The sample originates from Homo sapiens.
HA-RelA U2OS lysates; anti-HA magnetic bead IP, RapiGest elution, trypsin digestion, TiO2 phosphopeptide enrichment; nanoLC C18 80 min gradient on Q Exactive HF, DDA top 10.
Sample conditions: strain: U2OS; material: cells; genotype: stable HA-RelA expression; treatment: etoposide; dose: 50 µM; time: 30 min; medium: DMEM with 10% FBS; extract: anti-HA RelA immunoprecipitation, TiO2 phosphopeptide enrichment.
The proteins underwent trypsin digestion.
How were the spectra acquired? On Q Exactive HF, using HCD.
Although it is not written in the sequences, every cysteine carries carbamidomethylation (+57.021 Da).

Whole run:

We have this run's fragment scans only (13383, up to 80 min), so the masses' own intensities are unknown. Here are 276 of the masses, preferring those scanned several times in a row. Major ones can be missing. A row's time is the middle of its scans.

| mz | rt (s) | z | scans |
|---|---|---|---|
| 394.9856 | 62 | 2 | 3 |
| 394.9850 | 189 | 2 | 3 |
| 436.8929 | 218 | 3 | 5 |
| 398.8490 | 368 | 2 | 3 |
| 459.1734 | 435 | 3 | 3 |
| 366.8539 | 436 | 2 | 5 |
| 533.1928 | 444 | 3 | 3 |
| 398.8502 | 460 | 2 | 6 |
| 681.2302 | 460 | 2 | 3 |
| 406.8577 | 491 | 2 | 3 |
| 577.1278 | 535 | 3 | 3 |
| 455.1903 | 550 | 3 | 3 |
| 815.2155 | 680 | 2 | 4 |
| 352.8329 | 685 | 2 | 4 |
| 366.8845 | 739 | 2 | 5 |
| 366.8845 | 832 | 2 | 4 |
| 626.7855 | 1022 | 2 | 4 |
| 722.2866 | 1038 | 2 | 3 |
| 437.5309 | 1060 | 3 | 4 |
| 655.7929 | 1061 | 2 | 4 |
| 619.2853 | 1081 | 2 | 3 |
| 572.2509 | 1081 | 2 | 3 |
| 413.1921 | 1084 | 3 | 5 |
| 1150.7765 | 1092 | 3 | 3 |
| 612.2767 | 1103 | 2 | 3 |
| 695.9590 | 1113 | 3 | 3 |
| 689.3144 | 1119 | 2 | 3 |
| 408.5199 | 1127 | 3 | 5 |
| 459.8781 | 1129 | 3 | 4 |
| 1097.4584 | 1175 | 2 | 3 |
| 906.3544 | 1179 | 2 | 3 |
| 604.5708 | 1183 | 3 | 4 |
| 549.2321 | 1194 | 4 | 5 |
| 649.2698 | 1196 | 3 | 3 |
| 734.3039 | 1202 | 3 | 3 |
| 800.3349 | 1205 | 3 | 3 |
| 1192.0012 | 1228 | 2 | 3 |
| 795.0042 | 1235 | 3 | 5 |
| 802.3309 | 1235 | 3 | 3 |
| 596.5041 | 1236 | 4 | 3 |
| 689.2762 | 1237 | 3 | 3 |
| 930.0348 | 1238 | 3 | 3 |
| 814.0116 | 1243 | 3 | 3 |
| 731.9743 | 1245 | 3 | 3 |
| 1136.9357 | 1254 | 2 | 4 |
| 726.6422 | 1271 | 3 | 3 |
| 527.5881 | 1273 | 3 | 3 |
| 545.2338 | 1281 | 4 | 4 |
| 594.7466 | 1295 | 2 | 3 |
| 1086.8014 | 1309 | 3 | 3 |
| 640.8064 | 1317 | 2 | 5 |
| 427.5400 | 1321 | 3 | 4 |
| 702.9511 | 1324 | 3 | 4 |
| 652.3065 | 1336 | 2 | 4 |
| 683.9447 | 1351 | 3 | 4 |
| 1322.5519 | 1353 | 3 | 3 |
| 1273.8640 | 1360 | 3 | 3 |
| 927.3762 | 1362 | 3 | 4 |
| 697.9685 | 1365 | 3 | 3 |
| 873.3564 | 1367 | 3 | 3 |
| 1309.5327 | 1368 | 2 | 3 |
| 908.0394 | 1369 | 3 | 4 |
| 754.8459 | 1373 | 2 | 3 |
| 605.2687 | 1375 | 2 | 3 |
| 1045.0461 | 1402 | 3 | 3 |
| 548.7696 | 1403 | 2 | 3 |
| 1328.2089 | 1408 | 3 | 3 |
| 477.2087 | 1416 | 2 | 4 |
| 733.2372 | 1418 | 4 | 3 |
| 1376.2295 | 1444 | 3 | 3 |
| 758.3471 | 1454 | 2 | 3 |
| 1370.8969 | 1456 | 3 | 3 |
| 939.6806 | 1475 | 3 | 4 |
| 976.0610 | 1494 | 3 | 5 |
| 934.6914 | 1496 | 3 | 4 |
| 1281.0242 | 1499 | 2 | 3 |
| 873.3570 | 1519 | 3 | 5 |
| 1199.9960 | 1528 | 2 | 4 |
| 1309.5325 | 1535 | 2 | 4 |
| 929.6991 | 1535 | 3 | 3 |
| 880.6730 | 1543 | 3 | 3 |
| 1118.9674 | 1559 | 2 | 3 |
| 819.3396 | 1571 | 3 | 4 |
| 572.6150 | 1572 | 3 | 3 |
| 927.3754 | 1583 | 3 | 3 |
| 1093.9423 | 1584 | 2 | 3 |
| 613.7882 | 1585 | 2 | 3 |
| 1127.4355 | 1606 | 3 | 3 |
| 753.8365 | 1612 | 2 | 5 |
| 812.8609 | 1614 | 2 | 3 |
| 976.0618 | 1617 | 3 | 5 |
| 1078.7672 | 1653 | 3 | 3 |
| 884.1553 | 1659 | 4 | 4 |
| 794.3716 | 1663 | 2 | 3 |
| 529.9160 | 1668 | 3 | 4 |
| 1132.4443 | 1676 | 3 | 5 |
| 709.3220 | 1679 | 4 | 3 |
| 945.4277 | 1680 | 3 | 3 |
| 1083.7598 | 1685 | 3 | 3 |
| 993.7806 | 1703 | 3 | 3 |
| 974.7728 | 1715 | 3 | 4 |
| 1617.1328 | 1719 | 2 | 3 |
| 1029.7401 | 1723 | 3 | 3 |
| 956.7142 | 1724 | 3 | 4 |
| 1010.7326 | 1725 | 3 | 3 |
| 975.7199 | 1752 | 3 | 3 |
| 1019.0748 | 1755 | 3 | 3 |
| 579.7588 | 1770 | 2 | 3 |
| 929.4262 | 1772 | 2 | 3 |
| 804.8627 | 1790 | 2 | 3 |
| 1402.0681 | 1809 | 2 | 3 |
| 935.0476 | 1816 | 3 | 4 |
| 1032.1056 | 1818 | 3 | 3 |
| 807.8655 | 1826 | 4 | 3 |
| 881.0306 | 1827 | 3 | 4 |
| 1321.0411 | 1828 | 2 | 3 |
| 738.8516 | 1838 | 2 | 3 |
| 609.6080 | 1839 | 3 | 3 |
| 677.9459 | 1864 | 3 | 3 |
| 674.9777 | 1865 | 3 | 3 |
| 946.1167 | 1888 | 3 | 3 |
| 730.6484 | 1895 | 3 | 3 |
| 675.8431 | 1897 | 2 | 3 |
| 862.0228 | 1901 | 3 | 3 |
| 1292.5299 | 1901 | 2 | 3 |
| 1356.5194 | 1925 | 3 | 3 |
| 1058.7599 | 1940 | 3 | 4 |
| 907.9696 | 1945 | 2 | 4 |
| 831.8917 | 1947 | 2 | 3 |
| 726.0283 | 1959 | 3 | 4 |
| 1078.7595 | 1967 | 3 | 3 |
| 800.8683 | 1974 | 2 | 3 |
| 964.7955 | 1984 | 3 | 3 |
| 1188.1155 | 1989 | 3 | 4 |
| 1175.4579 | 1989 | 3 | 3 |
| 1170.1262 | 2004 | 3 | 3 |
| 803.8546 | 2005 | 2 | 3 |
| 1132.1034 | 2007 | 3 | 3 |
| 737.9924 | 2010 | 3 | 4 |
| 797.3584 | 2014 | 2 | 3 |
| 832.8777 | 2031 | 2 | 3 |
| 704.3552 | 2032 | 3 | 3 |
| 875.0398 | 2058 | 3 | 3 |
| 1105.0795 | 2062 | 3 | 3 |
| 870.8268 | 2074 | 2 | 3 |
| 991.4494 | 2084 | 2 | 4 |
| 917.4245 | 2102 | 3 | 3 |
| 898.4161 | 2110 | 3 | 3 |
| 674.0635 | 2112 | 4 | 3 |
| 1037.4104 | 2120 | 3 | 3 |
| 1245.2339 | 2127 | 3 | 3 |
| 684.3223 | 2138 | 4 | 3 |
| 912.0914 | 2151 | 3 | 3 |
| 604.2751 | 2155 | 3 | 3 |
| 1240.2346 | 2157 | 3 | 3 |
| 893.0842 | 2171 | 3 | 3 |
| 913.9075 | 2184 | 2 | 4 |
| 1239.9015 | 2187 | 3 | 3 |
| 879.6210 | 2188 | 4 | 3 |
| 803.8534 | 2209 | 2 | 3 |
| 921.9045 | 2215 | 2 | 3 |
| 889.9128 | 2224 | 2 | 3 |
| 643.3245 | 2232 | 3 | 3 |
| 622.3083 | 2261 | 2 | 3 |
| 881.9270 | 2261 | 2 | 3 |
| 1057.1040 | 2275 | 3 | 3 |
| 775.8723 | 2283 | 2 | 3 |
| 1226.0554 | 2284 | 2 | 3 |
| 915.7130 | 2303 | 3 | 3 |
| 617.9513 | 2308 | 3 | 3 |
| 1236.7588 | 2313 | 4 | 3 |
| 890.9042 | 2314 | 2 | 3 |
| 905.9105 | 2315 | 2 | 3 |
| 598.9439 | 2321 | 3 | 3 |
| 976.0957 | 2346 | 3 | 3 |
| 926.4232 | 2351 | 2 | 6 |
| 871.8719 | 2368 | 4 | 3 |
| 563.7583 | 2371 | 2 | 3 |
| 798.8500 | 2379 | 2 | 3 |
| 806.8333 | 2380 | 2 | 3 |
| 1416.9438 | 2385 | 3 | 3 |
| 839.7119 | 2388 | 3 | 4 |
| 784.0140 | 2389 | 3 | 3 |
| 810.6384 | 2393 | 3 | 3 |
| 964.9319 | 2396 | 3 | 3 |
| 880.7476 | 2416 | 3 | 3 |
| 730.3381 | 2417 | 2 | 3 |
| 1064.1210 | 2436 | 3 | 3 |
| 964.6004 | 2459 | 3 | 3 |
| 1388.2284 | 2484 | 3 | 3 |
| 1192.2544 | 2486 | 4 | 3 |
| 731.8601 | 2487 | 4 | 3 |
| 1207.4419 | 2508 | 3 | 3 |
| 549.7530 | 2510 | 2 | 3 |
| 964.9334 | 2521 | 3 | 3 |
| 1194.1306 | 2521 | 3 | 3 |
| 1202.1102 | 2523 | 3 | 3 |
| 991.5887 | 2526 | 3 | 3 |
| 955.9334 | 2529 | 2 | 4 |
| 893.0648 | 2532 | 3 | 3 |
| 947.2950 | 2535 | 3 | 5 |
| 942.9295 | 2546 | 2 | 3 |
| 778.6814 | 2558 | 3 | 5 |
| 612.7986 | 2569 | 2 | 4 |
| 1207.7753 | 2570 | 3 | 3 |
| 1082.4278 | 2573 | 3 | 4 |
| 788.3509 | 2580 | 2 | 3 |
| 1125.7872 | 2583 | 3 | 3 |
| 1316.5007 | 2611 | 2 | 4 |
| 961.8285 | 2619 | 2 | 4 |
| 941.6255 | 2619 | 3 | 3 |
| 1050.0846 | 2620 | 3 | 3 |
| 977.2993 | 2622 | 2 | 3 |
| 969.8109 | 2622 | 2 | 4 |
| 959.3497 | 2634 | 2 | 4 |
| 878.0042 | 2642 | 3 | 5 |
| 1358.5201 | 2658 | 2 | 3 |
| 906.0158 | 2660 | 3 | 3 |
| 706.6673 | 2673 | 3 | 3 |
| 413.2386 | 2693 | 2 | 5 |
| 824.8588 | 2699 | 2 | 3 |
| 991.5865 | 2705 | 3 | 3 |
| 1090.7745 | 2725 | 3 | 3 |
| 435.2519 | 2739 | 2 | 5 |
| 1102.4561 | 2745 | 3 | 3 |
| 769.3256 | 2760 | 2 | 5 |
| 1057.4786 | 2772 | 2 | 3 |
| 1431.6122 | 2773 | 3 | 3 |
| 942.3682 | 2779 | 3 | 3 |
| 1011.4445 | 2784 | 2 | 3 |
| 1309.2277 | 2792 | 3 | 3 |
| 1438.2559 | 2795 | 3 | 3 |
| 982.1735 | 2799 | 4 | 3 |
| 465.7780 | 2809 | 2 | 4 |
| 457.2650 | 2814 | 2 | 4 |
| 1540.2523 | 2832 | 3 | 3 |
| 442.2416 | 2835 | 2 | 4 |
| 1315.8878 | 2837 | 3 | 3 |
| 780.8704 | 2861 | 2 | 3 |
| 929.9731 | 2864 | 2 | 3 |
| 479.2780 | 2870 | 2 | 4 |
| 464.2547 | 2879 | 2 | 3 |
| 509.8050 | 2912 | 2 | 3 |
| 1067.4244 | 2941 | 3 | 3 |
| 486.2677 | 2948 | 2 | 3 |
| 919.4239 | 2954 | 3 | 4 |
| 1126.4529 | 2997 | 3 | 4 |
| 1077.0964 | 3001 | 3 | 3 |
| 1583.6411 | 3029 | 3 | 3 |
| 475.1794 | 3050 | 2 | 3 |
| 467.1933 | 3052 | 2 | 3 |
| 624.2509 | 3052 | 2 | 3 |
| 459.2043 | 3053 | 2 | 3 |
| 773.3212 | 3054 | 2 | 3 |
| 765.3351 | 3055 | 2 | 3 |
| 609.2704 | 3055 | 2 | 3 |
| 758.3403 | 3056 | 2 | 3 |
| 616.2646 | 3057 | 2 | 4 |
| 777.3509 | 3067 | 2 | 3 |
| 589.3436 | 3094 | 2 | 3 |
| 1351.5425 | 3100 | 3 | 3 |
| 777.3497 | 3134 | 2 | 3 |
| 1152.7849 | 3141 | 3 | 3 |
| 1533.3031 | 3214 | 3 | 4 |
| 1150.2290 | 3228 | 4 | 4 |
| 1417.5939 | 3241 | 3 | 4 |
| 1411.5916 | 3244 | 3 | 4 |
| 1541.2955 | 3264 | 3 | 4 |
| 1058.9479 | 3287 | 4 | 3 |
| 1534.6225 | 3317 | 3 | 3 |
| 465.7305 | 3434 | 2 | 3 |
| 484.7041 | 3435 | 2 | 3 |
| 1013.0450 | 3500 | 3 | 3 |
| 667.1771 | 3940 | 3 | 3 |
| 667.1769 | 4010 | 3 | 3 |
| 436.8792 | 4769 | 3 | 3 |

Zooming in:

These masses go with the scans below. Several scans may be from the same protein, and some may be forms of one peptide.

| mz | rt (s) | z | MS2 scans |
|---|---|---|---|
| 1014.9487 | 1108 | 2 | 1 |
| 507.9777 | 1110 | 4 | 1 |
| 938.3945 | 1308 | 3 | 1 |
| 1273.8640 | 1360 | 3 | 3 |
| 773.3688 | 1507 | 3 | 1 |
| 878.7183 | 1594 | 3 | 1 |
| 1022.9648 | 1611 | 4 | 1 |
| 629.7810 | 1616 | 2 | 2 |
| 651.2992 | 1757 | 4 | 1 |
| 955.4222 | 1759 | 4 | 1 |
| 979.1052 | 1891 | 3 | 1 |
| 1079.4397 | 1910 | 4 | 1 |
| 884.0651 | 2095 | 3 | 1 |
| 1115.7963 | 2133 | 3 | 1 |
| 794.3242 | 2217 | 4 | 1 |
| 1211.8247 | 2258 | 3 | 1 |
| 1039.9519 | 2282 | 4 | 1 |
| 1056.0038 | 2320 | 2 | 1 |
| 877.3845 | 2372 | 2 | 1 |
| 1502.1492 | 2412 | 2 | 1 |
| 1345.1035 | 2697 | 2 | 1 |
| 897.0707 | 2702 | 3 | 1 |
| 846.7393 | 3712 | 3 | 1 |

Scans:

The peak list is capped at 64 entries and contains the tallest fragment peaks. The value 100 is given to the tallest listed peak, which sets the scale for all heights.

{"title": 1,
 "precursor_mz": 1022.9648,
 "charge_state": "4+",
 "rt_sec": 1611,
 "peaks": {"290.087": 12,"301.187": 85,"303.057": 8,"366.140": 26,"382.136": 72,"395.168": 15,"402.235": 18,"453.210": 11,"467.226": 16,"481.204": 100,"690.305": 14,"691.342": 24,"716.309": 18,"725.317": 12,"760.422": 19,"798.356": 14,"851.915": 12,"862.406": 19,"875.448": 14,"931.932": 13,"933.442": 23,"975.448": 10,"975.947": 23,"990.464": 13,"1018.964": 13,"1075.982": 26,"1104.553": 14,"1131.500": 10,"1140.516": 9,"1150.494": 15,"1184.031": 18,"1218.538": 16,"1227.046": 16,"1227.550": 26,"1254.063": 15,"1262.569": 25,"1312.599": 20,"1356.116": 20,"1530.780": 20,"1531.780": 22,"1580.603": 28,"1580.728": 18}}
Fragment ions:
301.187 → y3
402.235 → y4
760.422 → y7
875.448 → y8
1104.553 → y10
1530.780 → y14
851.915 → y16²⁺
931.932 → y17²⁺
975.448 → y18²⁺
1018.964 → y19²⁺
1075.982 → y20²⁺
1227.046 → y23²⁺
1262.569 → y24²⁺
382.136 → b3
481.204 → b4
691.342 → b6
862.406 → b8
933.442 → b9
467.226 → b9²⁺
990.464 → b10
1150.494 → b11
690.305 → b13²⁺
1131.500 → y21-NH3²⁺
1218.538 → y23-NH3²⁺
1254.063 → y24-NH3²⁺
453.210 → a4
975.947 → y18²⁺ 13C
1227.550 → y23²⁺ 13C
1531.780 → y14 13C
Leading candidate: DHEVPLGNAGCQTSVASSQNSSCGDGIQQTQDKETTPGK (near certain, 99%)

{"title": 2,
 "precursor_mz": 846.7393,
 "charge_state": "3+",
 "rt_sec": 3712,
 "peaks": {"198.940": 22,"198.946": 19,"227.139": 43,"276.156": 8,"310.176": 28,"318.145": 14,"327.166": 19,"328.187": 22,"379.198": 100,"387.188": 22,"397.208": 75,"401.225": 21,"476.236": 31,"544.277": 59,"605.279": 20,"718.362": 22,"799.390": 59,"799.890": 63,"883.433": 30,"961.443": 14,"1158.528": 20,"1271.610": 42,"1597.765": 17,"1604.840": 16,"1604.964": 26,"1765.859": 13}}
Fragment ions:
276.156 → y2
476.236 → y4
605.279 → y5
718.362 → y6
961.443 → y8
227.139 → b2
328.187 → b3
387.188 → y3-H2O
1158.528 → y10-H3PO4
1271.610 → y11-H3PO4
1597.765 → y14-H3PO4
799.390 → y14-H3PO4²⁺
1765.859 → y16-H3PO4
883.433 → y16-H3PO4²⁺
310.176 → b3-H2O
397.208 → b4-H2O
544.277 → b5-H2O
327.166 → internal PTQ
799.890 → y14-H3PO4²⁺ 13C
Leading candidate: [+42.0106]-ALTSFLPAPTQLS[+79.9663]QDQLEAEEK (near certain, 99%)

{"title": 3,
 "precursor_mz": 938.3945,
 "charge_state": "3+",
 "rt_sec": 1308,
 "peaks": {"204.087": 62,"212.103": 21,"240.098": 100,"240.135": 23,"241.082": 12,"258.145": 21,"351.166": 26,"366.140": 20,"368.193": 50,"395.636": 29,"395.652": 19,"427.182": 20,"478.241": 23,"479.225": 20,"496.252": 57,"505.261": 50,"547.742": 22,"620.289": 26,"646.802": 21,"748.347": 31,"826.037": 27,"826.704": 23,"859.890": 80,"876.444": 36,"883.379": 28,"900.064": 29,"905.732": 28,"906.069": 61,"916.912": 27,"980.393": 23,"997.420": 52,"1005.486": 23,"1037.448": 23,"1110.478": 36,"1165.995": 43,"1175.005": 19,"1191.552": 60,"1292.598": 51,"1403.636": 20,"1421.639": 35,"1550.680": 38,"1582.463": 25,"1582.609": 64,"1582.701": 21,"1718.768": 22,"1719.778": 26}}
Fragment ions:
505.261 → y4
620.289 → y5
748.347 → y6
876.444 → y7
1005.486 → y8
1191.552 → y10
1292.598 → y11
646.802 → y11²⁺
1421.639 → y12
1550.680 → y13
1718.768 → y15
859.890 → y15²⁺
916.912 → y16²⁺
1110.478 → y19²⁺
826.037 → y21³⁺
258.145 → y2-H2O
1403.636 → y12-H2O
1037.448 → y18-NH3²⁺
1165.995 → y20-NH3²⁺
240.098 → b2-H3PO4
368.193 → b3-H3PO4
496.252 → b4-H3PO4
883.379 → b7-H3PO4
997.420 → b8-H3PO4
547.742 → b9-H3PO4²⁺
905.732 → precursor-H3PO4³⁺
212.103 → internal NP
427.182 → internal PAEE
906.069 → precursor-H3PO4³⁺ 13C
1719.778 → y15 13C
Leading candidate: [+42.0106]-S[+79.9663]QKQEEENPAEETGEEKQDTQEK (near certain, 99%)

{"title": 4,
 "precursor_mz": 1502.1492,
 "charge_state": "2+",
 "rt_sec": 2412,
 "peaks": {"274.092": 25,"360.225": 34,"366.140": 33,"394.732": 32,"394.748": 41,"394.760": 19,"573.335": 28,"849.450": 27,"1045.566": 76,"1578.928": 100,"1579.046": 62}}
Fragment ions:
360.225 → y3
573.335 → y5
849.450 → y7
1045.566 → y9
Leading candidate: TEEEPVSGSSGSWDQS[+79.9663]SQPVFENVNVK (long shot, 10%) or TEEEPVSGSSGSWDQSS[+79.9663]QPVFENVNVK (long shot, 10%) or TEEEPVSGSSGS[+79.9663]WDQSSQPVFENVNVK (long shot, 10%) or TEEEPVSGSS[+79.9663]GSWDQSSQPVFENVNVK (long shot, 10%)

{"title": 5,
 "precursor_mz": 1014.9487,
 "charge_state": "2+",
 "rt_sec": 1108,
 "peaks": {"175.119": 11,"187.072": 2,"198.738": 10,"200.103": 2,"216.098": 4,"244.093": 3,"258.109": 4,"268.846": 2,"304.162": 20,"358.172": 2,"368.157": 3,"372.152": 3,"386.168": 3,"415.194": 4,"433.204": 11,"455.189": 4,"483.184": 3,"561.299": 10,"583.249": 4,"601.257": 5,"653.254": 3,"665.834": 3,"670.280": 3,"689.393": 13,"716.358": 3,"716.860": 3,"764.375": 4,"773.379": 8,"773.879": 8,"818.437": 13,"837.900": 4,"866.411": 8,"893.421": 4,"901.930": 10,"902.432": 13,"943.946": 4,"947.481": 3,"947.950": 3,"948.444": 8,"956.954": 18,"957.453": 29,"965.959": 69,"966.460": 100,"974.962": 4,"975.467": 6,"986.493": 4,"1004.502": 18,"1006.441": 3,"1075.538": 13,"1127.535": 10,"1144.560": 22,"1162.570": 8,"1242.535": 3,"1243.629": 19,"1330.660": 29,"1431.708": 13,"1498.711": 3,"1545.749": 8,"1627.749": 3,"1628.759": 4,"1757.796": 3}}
Fragment ions:
175.119 → y1
304.162 → y2
433.204 → y3
561.299 → y4
689.393 → y5
818.437 → y6
947.481 → y7
1004.502 → y8
1075.538 → y9
1242.535 → y10
200.103 → b3
386.168 → b5
601.257 → b7
415.194 → y3-H2O
986.493 → y8-H2O
1144.560 → y10-H3PO4
1243.629 → y11-H3PO4
1330.660 → y12-H3PO4
665.834 → y12-H3PO4²⁺
1431.708 → y13-H3PO4
716.358 → y13-H3PO4²⁺
1545.749 → y14-H3PO4
773.379 → y14-H3PO4²⁺
837.900 → y15-H3PO4²⁺
866.411 → y16-H3PO4²⁺
901.930 → y17-H3PO4²⁺
368.157 → b5-H2O
483.184 → b6-NH3
583.249 → b7-H2O
670.280 → b8-H2O
1498.711 → b16-H3PO4
1627.749 → b17-H3PO4
358.172 → a5
965.959 → precursor-H3PO4²⁺
1006.441 → precursor-NH3²⁺
187.072 → internal GE
216.098 → internal NT
244.093 → internal EN
258.109 → internal AGE
372.152 → internal AGEN
716.860 → y13-H3PO4²⁺ 13C
773.879 → y14-H3PO4²⁺ 13C
902.432 → y17-H3PO4²⁺ 13C
966.460 → precursor-H3PO4²⁺ 13C
1628.759 → b17-H3PO4 13C
Leading candidate: GAAGENTSVS[+79.9663]AGEEKKEER (likely, 80%) or GAAGENTS[+79.9663]VSAGEEKKEER (long shot, 20%)

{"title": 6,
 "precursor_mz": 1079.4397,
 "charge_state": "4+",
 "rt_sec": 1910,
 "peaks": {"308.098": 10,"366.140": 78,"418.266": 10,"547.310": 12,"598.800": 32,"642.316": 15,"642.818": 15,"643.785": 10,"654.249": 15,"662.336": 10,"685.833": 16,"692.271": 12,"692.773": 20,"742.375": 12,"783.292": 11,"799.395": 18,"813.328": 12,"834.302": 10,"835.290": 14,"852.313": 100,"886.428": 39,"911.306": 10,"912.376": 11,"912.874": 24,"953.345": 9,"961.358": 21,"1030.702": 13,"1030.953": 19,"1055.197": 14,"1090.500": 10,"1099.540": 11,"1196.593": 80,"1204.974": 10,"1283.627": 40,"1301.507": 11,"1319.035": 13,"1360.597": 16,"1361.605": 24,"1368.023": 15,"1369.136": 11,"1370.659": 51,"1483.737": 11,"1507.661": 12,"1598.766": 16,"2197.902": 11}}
Fragment ions:
418.266 → y4
547.310 → y5
662.336 → y6
799.395 → y7
886.428 → y8
1099.540 → y10
1196.593 → y11
598.800 → y11²⁺
1283.627 → y12
642.316 → y12²⁺
1370.659 → y13
685.833 → y13²⁺
1483.737 → y14
742.375 → y14²⁺
1598.766 → y15
654.249 → b6
783.292 → b7
961.358 → b17²⁺
1360.597 → y26-NH3²⁺
852.313 → b8-H3PO4
692.271 → b12-H3PO4²⁺
912.376 → b17-H3PO4²⁺
642.818 → y12²⁺ 13C
692.773 → b12-H3PO4²⁺ 13C
912.874 → b17-H3PO4²⁺ 13C
Leading candidate: NTADHDES[+79.9663]PPRT[+79.9663]PTGNAPSSES[+79.9663]DIDISSPNVSHDESIAK (long shot, 35%) or NTADHDES[+79.9663]PPRT[+79.9663]PTGNAPSS[+79.9663]ESDIDISSPNVSHDESIAK (long shot, 30%) or NTADHDES[+79.9663]PPRT[+79.9663]PTGNAPS[+79.9663]SESDIDISSPNVSHDESIAK (long shot, 25%)

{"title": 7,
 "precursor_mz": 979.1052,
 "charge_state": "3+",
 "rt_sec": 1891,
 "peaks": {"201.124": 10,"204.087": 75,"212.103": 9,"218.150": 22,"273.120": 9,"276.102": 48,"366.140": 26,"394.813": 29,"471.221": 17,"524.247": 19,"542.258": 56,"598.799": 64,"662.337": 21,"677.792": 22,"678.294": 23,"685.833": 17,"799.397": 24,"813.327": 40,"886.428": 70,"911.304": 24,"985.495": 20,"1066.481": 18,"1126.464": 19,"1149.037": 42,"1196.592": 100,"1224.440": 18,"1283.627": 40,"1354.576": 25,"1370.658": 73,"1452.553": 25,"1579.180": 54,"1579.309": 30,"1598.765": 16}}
Fragment ions:
218.150 → y2
662.337 → y6
799.397 → y7
886.428 → y8
985.495 → y9
1196.592 → y11
598.799 → y11²⁺
1283.627 → y12
1370.658 → y13
685.833 → y13²⁺
1598.765 → y15
471.221 → b5
542.258 → b6
1224.440 → b12
1452.553 → b14
201.124 → y2-NH3
524.247 → b6-H2O
1126.464 → b12-H3PO4
1354.576 → b14-H3PO4
212.103 → internal PN
273.120 → internal TGN
Leading candidate: TPTGNAPSS[+79.9663]ESDIDISSPNVSHDESIAK (long shot, 35%) or TPTGNAPS[+79.9663]SESDIDISSPNVSHDESIAK (long shot, 30%) or TPTGNAPSSES[+79.9663]DIDISSPNVSHDESIAK (long shot, 25%)

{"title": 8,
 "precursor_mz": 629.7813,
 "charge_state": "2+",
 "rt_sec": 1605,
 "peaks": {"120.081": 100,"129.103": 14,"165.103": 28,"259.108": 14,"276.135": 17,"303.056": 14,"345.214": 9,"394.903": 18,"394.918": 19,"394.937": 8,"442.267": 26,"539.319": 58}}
Fragment ions:
345.214 → y3
442.267 → y4
539.319 → y5
276.135 → b2
129.103 → y1-H2O
259.108 → b2-NH3
120.081 → imm. F
Leading candidate: FQNYS[+79.9663]PPPTK (very likely, 85%)

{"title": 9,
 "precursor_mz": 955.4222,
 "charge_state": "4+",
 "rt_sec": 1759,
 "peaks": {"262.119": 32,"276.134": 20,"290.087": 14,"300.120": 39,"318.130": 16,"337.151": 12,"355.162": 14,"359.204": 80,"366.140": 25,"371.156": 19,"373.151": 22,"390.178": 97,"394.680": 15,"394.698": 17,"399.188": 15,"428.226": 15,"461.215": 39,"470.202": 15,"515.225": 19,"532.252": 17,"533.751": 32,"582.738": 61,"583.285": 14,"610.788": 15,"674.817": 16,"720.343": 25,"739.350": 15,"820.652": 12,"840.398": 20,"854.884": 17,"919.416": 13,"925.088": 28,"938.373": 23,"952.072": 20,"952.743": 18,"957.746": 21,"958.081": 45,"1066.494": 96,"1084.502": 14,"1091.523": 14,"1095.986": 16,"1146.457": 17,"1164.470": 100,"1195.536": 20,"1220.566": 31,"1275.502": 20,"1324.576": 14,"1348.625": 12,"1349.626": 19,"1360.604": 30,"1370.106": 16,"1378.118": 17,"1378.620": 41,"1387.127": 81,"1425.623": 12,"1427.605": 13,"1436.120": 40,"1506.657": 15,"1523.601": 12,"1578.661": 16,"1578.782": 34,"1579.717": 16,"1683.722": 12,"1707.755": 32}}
Fragment ions:
359.204 → y3
938.373 → y8
1164.470 → y10
582.738 → y10²⁺
1523.601 → y13
1436.120 → y26²⁺
957.746 → y26³⁺
262.119 → b2
390.178 → b3
461.215 → b4
532.252 → b5
1084.502 → b21²⁺
428.226 → y4-H3PO4
739.350 → y7-H3PO4
840.398 → y8-H3PO4
1066.494 → y10-H3PO4
1146.457 → y10-H2O
533.751 → y10-H3PO4²⁺
1195.536 → y11-H3PO4
1275.502 → y11-H2O
1324.576 → y12-H3PO4
1425.623 → y13-H3PO4
1095.986 → y20-H3PO4²⁺
1387.127 → y26-H3PO4²⁺
1427.605 → y26-NH3²⁺
373.151 → b3-NH3
515.225 → b5-NH3
276.134 → internal FQ
300.120 → internal TES-H2O
318.130 → internal TES
470.202 → internal PNSGN
583.285 → internal PNSGNI
958.081 → y26³⁺ 13C
Leading candidate: NFQAATESVPNSGNIHNGSLEQTEEPETSSHS[+79.9663]PSR (toss-up, 55%) or NFQAATESVPNSGNIHNGSLEQTEEPETSS[+79.9663]HSPSR (long shot, 20%) or NFQAATESVPNSGNIHNGSLEQTEEPETS[+79.9663]SHSPSR (long shot, 15%)

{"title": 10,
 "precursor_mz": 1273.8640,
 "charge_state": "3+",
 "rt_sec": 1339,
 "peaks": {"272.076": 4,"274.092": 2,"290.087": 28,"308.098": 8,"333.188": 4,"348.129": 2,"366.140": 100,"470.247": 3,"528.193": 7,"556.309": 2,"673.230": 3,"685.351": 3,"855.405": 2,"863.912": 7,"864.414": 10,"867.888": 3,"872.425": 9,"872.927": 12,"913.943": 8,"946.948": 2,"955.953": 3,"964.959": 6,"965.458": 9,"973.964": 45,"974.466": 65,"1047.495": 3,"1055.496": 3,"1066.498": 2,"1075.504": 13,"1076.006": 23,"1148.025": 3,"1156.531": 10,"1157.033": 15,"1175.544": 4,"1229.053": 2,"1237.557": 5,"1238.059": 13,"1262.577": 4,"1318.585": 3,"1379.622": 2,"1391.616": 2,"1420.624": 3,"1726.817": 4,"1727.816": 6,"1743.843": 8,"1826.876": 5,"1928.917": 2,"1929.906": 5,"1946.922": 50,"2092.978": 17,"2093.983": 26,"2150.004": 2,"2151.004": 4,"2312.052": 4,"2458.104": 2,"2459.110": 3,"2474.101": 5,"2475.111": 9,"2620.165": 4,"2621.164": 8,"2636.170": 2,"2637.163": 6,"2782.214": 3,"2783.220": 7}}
Fragment ions: nothing assigned
Leading candidate: no reliable match

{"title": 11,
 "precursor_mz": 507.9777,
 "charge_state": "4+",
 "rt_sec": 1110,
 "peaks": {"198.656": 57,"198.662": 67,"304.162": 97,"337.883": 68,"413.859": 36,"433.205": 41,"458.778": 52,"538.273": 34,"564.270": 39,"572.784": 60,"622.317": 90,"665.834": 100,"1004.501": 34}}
Fragment ions:
304.162 → y2
433.205 → y3
1004.501 → y8
538.273 → y9²⁺
572.784 → y10-H3PO4²⁺
622.317 → y11-H3PO4²⁺
665.834 → y12-H3PO4²⁺
Leading candidate: GAAGENTSVS[+79.9663]AGEEKKEER (very likely, 90%)

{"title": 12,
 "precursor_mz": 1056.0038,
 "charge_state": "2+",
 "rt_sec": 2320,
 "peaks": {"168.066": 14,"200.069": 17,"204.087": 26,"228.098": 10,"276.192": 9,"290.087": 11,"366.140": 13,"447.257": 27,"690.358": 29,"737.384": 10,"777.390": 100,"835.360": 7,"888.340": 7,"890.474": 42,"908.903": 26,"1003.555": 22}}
Fragment ions: nothing assigned
Leading candidate: none found

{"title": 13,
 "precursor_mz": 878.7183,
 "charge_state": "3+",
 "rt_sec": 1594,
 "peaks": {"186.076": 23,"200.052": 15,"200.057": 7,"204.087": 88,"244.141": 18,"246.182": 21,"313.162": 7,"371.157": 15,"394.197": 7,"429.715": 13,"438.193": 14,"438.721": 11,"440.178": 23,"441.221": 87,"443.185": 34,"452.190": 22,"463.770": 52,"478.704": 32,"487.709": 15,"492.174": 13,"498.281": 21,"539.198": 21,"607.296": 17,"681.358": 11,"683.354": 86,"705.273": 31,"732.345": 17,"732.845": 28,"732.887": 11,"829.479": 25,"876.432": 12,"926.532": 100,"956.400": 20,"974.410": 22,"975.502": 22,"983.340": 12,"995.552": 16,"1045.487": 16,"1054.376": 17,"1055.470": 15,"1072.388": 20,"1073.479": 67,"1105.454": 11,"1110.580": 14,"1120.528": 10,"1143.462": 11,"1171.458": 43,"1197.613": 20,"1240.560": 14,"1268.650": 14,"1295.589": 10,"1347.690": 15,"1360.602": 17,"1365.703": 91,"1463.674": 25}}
Fragment ions:
246.182 → y2
829.479 → y7
926.532 → y8
463.770 → y8²⁺
1295.589 → y11
1463.674 → y13
732.345 → y13²⁺
244.141 → b2
539.198 → b4
1072.388 → b9
1171.458 → b10
995.552 → y9-H3PO4
498.281 → y9-H3PO4²⁺
1110.580 → y10-H3PO4
1197.613 → y11-H3PO4
1268.650 → y12-H3PO4
1365.703 → y13-H3PO4
683.354 → y13-H3PO4²⁺
732.887 → y14-H3PO4²⁺
313.162 → b3-H3PO4
441.221 → b4-H3PO4
705.273 → b6-H3PO4
983.340 → b8-H2O
452.190 → b8-H3PO4²⁺
492.174 → b8-H2O²⁺
974.410 → b9-H3PO4
1054.376 → b9-H2O
487.709 → b9-H3PO4²⁺
1073.479 → b10-H3PO4
1143.462 → a10
371.157 → internal PASD
681.358 → internal PPTKQE
732.845 → y13²⁺ 13C
Leading candidate: RSS[+79.9663]QPS[+79.9663]PTAVPASDS[+79.9663]PPTKQEVK (likely, 75%) or RS[+79.9663]SQPS[+79.9663]PTAVPASDS[+79.9663]PPTKQEVK (long shot, 25%)

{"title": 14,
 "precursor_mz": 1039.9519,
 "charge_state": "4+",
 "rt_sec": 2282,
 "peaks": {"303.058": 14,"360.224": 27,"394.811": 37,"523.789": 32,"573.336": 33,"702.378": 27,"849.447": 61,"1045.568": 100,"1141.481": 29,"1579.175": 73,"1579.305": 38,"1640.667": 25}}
Fragment ions:
360.224 → y3
573.336 → y5
702.378 → y6
849.447 → y7
1045.568 → y9
1640.667 → b13
1141.481 → b21-NH3²⁺
Leading candidate: EEPWDHTEKTEEEPVSGSSGSWDQS[+79.9663]SQPVFENVNVK as its M+2 isotope (long shot, 15%) or EEPWDHTEKTEEEPVSGSSGSWDQSS[+79.9663]QPVFENVNVK as its M+2 isotope (long shot, 10%) or EEPWDHTEKTEEEPVS[+79.9663]GSSGSWDQSSQPVFENVNVK as its M+2 isotope (long shot, 10%) or EEPWDHTEKTEEEPVSGSSGS[+79.9663]WDQSSQPVFENVNVK as its M+2 isotope (long shot, 10%)

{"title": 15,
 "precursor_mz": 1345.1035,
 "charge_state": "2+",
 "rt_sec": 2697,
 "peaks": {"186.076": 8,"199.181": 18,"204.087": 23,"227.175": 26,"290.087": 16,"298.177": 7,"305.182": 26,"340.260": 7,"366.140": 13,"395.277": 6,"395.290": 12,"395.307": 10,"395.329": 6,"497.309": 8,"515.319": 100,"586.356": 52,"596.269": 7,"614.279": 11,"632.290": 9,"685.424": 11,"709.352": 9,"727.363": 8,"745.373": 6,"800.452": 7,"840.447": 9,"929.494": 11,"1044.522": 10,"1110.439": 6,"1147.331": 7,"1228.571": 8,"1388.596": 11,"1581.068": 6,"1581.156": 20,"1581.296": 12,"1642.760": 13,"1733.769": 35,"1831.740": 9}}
Fragment ions:
305.182 → y3
515.319 → y5
586.356 → y6
685.424 → y7
800.452 → y8
929.494 → y9
1044.522 → y10
1831.740 → y16
227.175 → b2
340.260 → b3
497.309 → y5-H2O
1228.571 → y12-H3PO4
1388.596 → y13-H3PO4
1733.769 → y16-H3PO4
840.447 → b9-H2O
199.181 → a2
298.177 → internal PLS
Leading candidate: LILTDSGSAPTFCS[+79.9663]DDEDVAPLSAK (very likely, 95%)

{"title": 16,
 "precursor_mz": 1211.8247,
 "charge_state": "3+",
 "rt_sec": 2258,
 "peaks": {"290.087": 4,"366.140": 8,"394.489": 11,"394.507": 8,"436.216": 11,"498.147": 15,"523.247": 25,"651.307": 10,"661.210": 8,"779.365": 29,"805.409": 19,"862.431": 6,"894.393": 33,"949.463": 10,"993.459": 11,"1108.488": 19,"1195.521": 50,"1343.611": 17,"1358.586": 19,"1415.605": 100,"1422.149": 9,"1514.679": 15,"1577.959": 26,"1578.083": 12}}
Fragment ions:
436.216 → y4
523.247 → y5
651.307 → y6
779.365 → y7
894.393 → y8
993.459 → y9
1108.488 → y10
1195.521 → y11
1358.586 → y12
1415.605 → y13
1514.679 → y14
805.409 → b7
862.431 → b8
949.463 → b9
1343.611 → b13
Leading candidate: KATEDFLGSSSGYSS[+79.9663]EDDYVGYSDVDQQSSSSR (toss-up, 40%) or KATEDFLGSSSGYS[+79.9663]SEDDYVGYSDVDQQSSSSR (long shot, 30%) or KATEDFLGSS[+79.9663]SGYSSEDDYVGYSDVDQQSSSSR (long shot, 10%) or KATEDFLGSSS[+79.9663]GYSSEDDYVGYSDVDQQSSSSR (long shot, 5%)

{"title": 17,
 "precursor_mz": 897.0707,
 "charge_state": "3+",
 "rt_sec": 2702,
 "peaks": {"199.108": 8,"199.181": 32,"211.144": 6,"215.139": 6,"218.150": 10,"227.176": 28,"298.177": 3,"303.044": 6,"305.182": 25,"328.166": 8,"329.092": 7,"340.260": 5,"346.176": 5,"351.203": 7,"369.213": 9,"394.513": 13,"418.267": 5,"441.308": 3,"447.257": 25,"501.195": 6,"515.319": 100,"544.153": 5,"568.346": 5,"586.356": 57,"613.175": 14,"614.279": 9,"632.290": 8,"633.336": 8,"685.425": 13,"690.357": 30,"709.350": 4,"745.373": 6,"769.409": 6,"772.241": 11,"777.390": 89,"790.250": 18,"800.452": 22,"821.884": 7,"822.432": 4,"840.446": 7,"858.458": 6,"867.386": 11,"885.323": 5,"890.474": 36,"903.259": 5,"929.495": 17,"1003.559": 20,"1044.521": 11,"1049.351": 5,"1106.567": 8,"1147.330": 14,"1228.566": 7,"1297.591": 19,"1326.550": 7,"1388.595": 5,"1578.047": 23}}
Same neutral mass as scan 15, in a different charge state and at about the same time. The peaks in common include that scan's b3, y3, y5, y6, y7, y8, y9 and y10.
Fragment ions:
218.150 → y2
305.182 → y3
418.267 → y4
515.319 → y5
586.356 → y6
685.425 → y7
800.452 → y8
929.495 → y9
1044.521 → y10
1326.550 → y12
227.176 → b2
340.260 → b3
441.308 → b4
858.458 → b9
568.346 → y6-H2O
1228.566 → y12-H3PO4
1388.595 → y13-H3PO4
867.386 → y16-H3PO4²⁺
769.409 → b8-H2O
840.446 → b9-H2O
199.181 → a2
199.108 → internal PT
211.144 → internal PL
215.139 → internal LT
298.177 → internal PLS
328.166 → internal PTF-H2O
346.176 → internal PTF
369.213 → internal APLS
Leading candidate: LILTDSGSAPTFCS[+79.9663]DDEDVAPLSAK (near certain, 98%)

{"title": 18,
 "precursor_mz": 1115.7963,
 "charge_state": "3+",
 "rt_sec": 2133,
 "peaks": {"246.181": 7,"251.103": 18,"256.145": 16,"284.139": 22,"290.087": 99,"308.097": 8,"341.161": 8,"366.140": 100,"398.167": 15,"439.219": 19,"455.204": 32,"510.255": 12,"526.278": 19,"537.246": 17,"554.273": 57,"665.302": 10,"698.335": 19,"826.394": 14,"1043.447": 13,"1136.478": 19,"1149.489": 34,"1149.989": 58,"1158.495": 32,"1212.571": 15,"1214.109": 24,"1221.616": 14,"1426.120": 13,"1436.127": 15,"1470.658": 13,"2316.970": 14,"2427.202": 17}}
Fragment ions:
439.219 → y3
510.255 → y4
698.335 → y6
826.394 → y7
1212.571 → y10
1470.658 → y12
251.103 → b2
341.161 → y6-NH3²⁺
1158.495 → y20-H3PO4²⁺
Leading candidate: SYQPWGNVPDANYTS[+79.9663]DEEEEKQSTAYEK (toss-up, 50%) or SYQPWGNVPDANYT[+79.9663]SDEEEEKQSTAYEK (toss-up, 40%)

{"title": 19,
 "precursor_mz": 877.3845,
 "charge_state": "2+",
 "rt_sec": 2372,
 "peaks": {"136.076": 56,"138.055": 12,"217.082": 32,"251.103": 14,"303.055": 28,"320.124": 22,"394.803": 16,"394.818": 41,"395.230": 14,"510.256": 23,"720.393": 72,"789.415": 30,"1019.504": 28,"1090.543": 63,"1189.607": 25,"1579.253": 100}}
Fragment ions:
395.230 → y3
510.256 → y4
720.393 → y6
251.103 → b2
789.415 → y7-H3PO4
1019.504 → y9-H3PO4
1090.543 → y10-H3PO4
1189.607 → y11-H3PO4
320.124 → b3-H2O
217.082 → internal SE
136.076 → imm. Y
Leading candidate: YSSEVATES[+79.9663]PLDFTK (very likely, 95%)

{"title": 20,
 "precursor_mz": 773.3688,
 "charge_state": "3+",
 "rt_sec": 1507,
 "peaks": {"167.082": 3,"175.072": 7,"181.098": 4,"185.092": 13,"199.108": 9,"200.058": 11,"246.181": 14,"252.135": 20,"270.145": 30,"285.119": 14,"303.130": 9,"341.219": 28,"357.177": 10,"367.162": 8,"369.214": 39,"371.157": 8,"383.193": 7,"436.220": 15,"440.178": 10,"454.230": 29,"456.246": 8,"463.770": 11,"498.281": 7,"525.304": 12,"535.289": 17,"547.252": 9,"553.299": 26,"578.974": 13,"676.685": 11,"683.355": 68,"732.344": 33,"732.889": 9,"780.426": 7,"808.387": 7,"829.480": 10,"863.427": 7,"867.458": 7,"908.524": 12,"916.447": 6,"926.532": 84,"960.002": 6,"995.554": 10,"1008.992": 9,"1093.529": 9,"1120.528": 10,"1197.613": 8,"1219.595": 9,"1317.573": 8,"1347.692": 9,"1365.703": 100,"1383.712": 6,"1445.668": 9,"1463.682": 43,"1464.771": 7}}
Fragment ions:
246.181 → y2
829.480 → y7
926.532 → y8
463.770 → y8²⁺
1093.529 → y9
1463.682 → y13
732.344 → y13²⁺
916.447 → y17²⁺
175.072 → b2
303.130 → b3
908.524 → y8-H2O
995.554 → y9-H3PO4
498.281 → y9-H3PO4²⁺
1197.613 → y11-H3PO4
1365.703 → y13-H3PO4
1445.668 → y13-H2O
683.355 → y13-H3PO4²⁺
1464.771 → y14-H3PO4
732.889 → y14-H3PO4²⁺
808.387 → y15-H2O²⁺
867.458 → y17-H3PO4²⁺
285.119 → b3-H2O
167.082 → internal PS-H2O
181.098 → internal PT-H2O
185.092 → internal PS
199.108 → internal PT
252.135 → internal PTA-H2O
270.145 → internal PTA
357.177 → internal QEV
369.214 → internal PTAV
371.157 → internal PASD
383.193 → internal PSPT
454.230 → internal PSPTA
553.299 → internal PSPTAV
Leading candidate: SSQPSPTAVPASDS[+79.9663]PPTKQEVK (very likely, 90%)

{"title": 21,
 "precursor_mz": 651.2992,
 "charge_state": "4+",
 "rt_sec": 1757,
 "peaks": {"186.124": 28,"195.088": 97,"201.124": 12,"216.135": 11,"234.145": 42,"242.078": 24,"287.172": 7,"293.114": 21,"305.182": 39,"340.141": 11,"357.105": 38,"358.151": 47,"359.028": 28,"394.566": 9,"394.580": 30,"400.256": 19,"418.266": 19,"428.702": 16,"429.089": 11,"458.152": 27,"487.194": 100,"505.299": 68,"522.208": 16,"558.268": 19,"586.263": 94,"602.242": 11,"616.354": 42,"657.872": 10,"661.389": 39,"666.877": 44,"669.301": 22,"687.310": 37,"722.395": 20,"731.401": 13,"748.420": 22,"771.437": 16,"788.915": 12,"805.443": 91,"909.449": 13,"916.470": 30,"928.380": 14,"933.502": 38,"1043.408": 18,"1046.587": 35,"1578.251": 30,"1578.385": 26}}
Fragment ions:
234.145 → y2
305.182 → y3
418.266 → y4
505.299 → y5
661.389 → y7
748.420 → y8
805.443 → y9
933.502 → y10
1046.587 → y11
616.354 → y13²⁺
666.877 → y14²⁺
731.401 → y15²⁺
788.915 → y16²⁺
195.088 → b2
358.151 → b3
487.194 → b4
586.263 → b5
687.310 → b6
216.135 → y2-H2O
287.172 → y3-H2O
400.256 → y4-H2O
201.124 → y4-NH3²⁺
916.470 → y10-NH3
657.872 → y14-H2O²⁺
722.395 → y15-H2O²⁺
909.449 → y19-H3PO4²⁺
340.141 → b3-H2O
669.301 → b6-H2O
928.380 → b9-H3PO4
1043.408 → b10-H3PO4
522.208 → b10-H3PO4²⁺
558.268 → a5
186.124 → internal GK
293.114 → internal YE
Leading candidate: GHYEVTGS[+79.9663]DDETGKLQGSGVSLASK (near certain, 99%)

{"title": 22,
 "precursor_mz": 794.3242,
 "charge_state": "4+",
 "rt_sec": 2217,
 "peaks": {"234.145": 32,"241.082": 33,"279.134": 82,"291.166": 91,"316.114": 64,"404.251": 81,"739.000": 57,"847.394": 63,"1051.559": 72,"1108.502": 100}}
Fragment ions:
234.145 → y2
291.166 → y3
404.251 → y4
1051.559 → y9
847.394 → y15²⁺
316.114 → b3
Leading candidate: ADEESDSQMS[+79.9663]PSHSSTDDHSNWFIIGSK (toss-up, 40%) or ADEESDS[+79.9663]QMSPSHSSTDDHSNWFIIGSK (long shot, 10%) or ADEES[+79.9663]DSQMSPSHSSTDDHSNWFIIGSK (long shot, 5%)

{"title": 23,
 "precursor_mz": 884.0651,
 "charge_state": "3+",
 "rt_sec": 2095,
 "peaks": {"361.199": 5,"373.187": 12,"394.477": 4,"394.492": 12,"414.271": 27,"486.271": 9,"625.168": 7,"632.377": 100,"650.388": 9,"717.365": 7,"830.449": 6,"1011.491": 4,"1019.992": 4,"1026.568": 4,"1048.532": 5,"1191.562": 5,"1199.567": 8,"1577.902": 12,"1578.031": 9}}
Fragment ions:
414.271 → y4
632.377 → y6
1191.562 → y20²⁺
717.365 → y13-H3PO4²⁺
Leading candidate: S[+79.9663]TANKYQVFFFGT[+79.9663]HETAFLGPK (long shot, 20%) or GPPDFS[+79.9663]SDEEREPTPVLGSGAAAAGR (long shot, 10%) or S[+79.9663]TANKYQVFFFGTHET[+79.9663]AFLGPK (long shot, 10%) or S[+79.9663]TANKY[+79.9663]QVFFFGTHETAFLGPK (long shot, 5%)

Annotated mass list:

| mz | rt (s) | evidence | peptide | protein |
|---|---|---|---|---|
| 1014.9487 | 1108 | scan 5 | GAAGENTSVS[+79.9663]AGEEKKEER (site uncertain) | TSPYL5 |
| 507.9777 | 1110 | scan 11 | GAAGENTSVS[+79.9663]AGEEKKEER | TSPYL5 |
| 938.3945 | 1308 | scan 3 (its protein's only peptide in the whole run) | [+42.0106]-S[+79.9663]QKQEEENPAEETGEEKQDTQEK | ENSA (rests on one peptide) |
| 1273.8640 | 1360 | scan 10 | no label | - |
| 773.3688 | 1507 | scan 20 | SSQPSPTAVPASDS[+79.9663]PPTKQEVK | MAP7D1 |
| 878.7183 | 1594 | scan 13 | RSS[+79.9663]QPS[+79.9663]PTAVPASDS[+79.9663]PPTKQEVK (site uncertain) | MAP7D1 |
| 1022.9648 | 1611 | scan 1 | DHEVPLGNAGCQTSVASSQNSSCGDGIQQTQDKETTPGK | DCLRE1A |
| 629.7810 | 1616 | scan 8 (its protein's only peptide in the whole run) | FQNYS[+79.9663]PPPTK | SH3RF2 (rests on one peptide) |
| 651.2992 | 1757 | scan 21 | GHYEVTGS[+79.9663]DDETGKLQGSGVSLASK | AHNAK |
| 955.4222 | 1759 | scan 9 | NFQAATESVPNSGNIHNGSLEQTEEPETSSHS[+79.9663]PSR (site uncertain) | FAM193A |
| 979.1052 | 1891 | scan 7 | TPTGNAPSS[+79.9663]ESDIDISSPNVSHDESIAK (site uncertain) | KAT7 |
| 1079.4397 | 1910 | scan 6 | NTADHDES[+79.9663]PPRT[+79.9663]PTGNAPSSES[+79.9663]DIDISSPNVSHDESIAK (site uncertain) | KAT7 |
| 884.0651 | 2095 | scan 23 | S[+79.9663]TANKYQVFFFGT[+79.9663]HETAFLGPK (only a guess) | HDGF, if the peptide is right |
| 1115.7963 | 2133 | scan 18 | SYQPWGNVPDANYTS[+79.9663]DEEEEKQSTAYEK (site uncertain) | STK33 |
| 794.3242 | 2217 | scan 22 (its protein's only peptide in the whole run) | ADEESDSQMS[+79.9663]PSHSSTDDHSNWFIIGSK (only a guess) | SUPT20H, if the peptide is right (rests on one peptide) |
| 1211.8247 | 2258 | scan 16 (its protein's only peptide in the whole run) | KATEDFLGSSSGYSS[+79.9663]EDDYVGYSDVDQQSSSSR (site uncertain) | SUN2 (rests on one peptide) |
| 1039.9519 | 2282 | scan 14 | EEPWDHTEKTEEEPVSGSSGSWDQS[+79.9663]SQPVFENVNVK as its M+2 isotope (only a guess) | UIMC1, if the peptide is right |
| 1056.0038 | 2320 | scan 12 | no label | - |
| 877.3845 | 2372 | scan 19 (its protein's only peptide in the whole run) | YSSEVATES[+79.9663]PLDFTK | NOC3L (rests on one peptide) |
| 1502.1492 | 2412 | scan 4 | TEEEPVSGSSGSWDQS[+79.9663]SQPVFENVNVK (only a guess) | UIMC1, if the peptide is right |
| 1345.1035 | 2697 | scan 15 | LILTDSGSAPTFCS[+79.9663]DDEDVAPLSAK | FAM193A |
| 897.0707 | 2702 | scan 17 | LILTDSGSAPTFCS[+79.9663]DDEDVAPLSAK | FAM193A |
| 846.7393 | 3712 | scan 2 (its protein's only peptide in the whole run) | [+42.0106]-ALTSFLPAPTQLS[+79.9663]QDQLEAEEK | SNW1 (rests on one peptide) |

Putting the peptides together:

- Scans 6 and 7: 2 peptides of Histone acetyltransferase KAT7 (KAT7, O95251). These scans cover residues 117-155 of its 611 residues.
- Scans 9, 15 and 17: 2 peptides of Protein FAM193A (FAM193A, P78312). These scans cover residues 280-304 and 954-988 of its 1265 residues.
- Scans 13 and 20: 2 peptides of MAP7 domain-containing protein 1 (MAP7D1, Q3KQU3). These scans cover residues 111-133 of its 841 residues.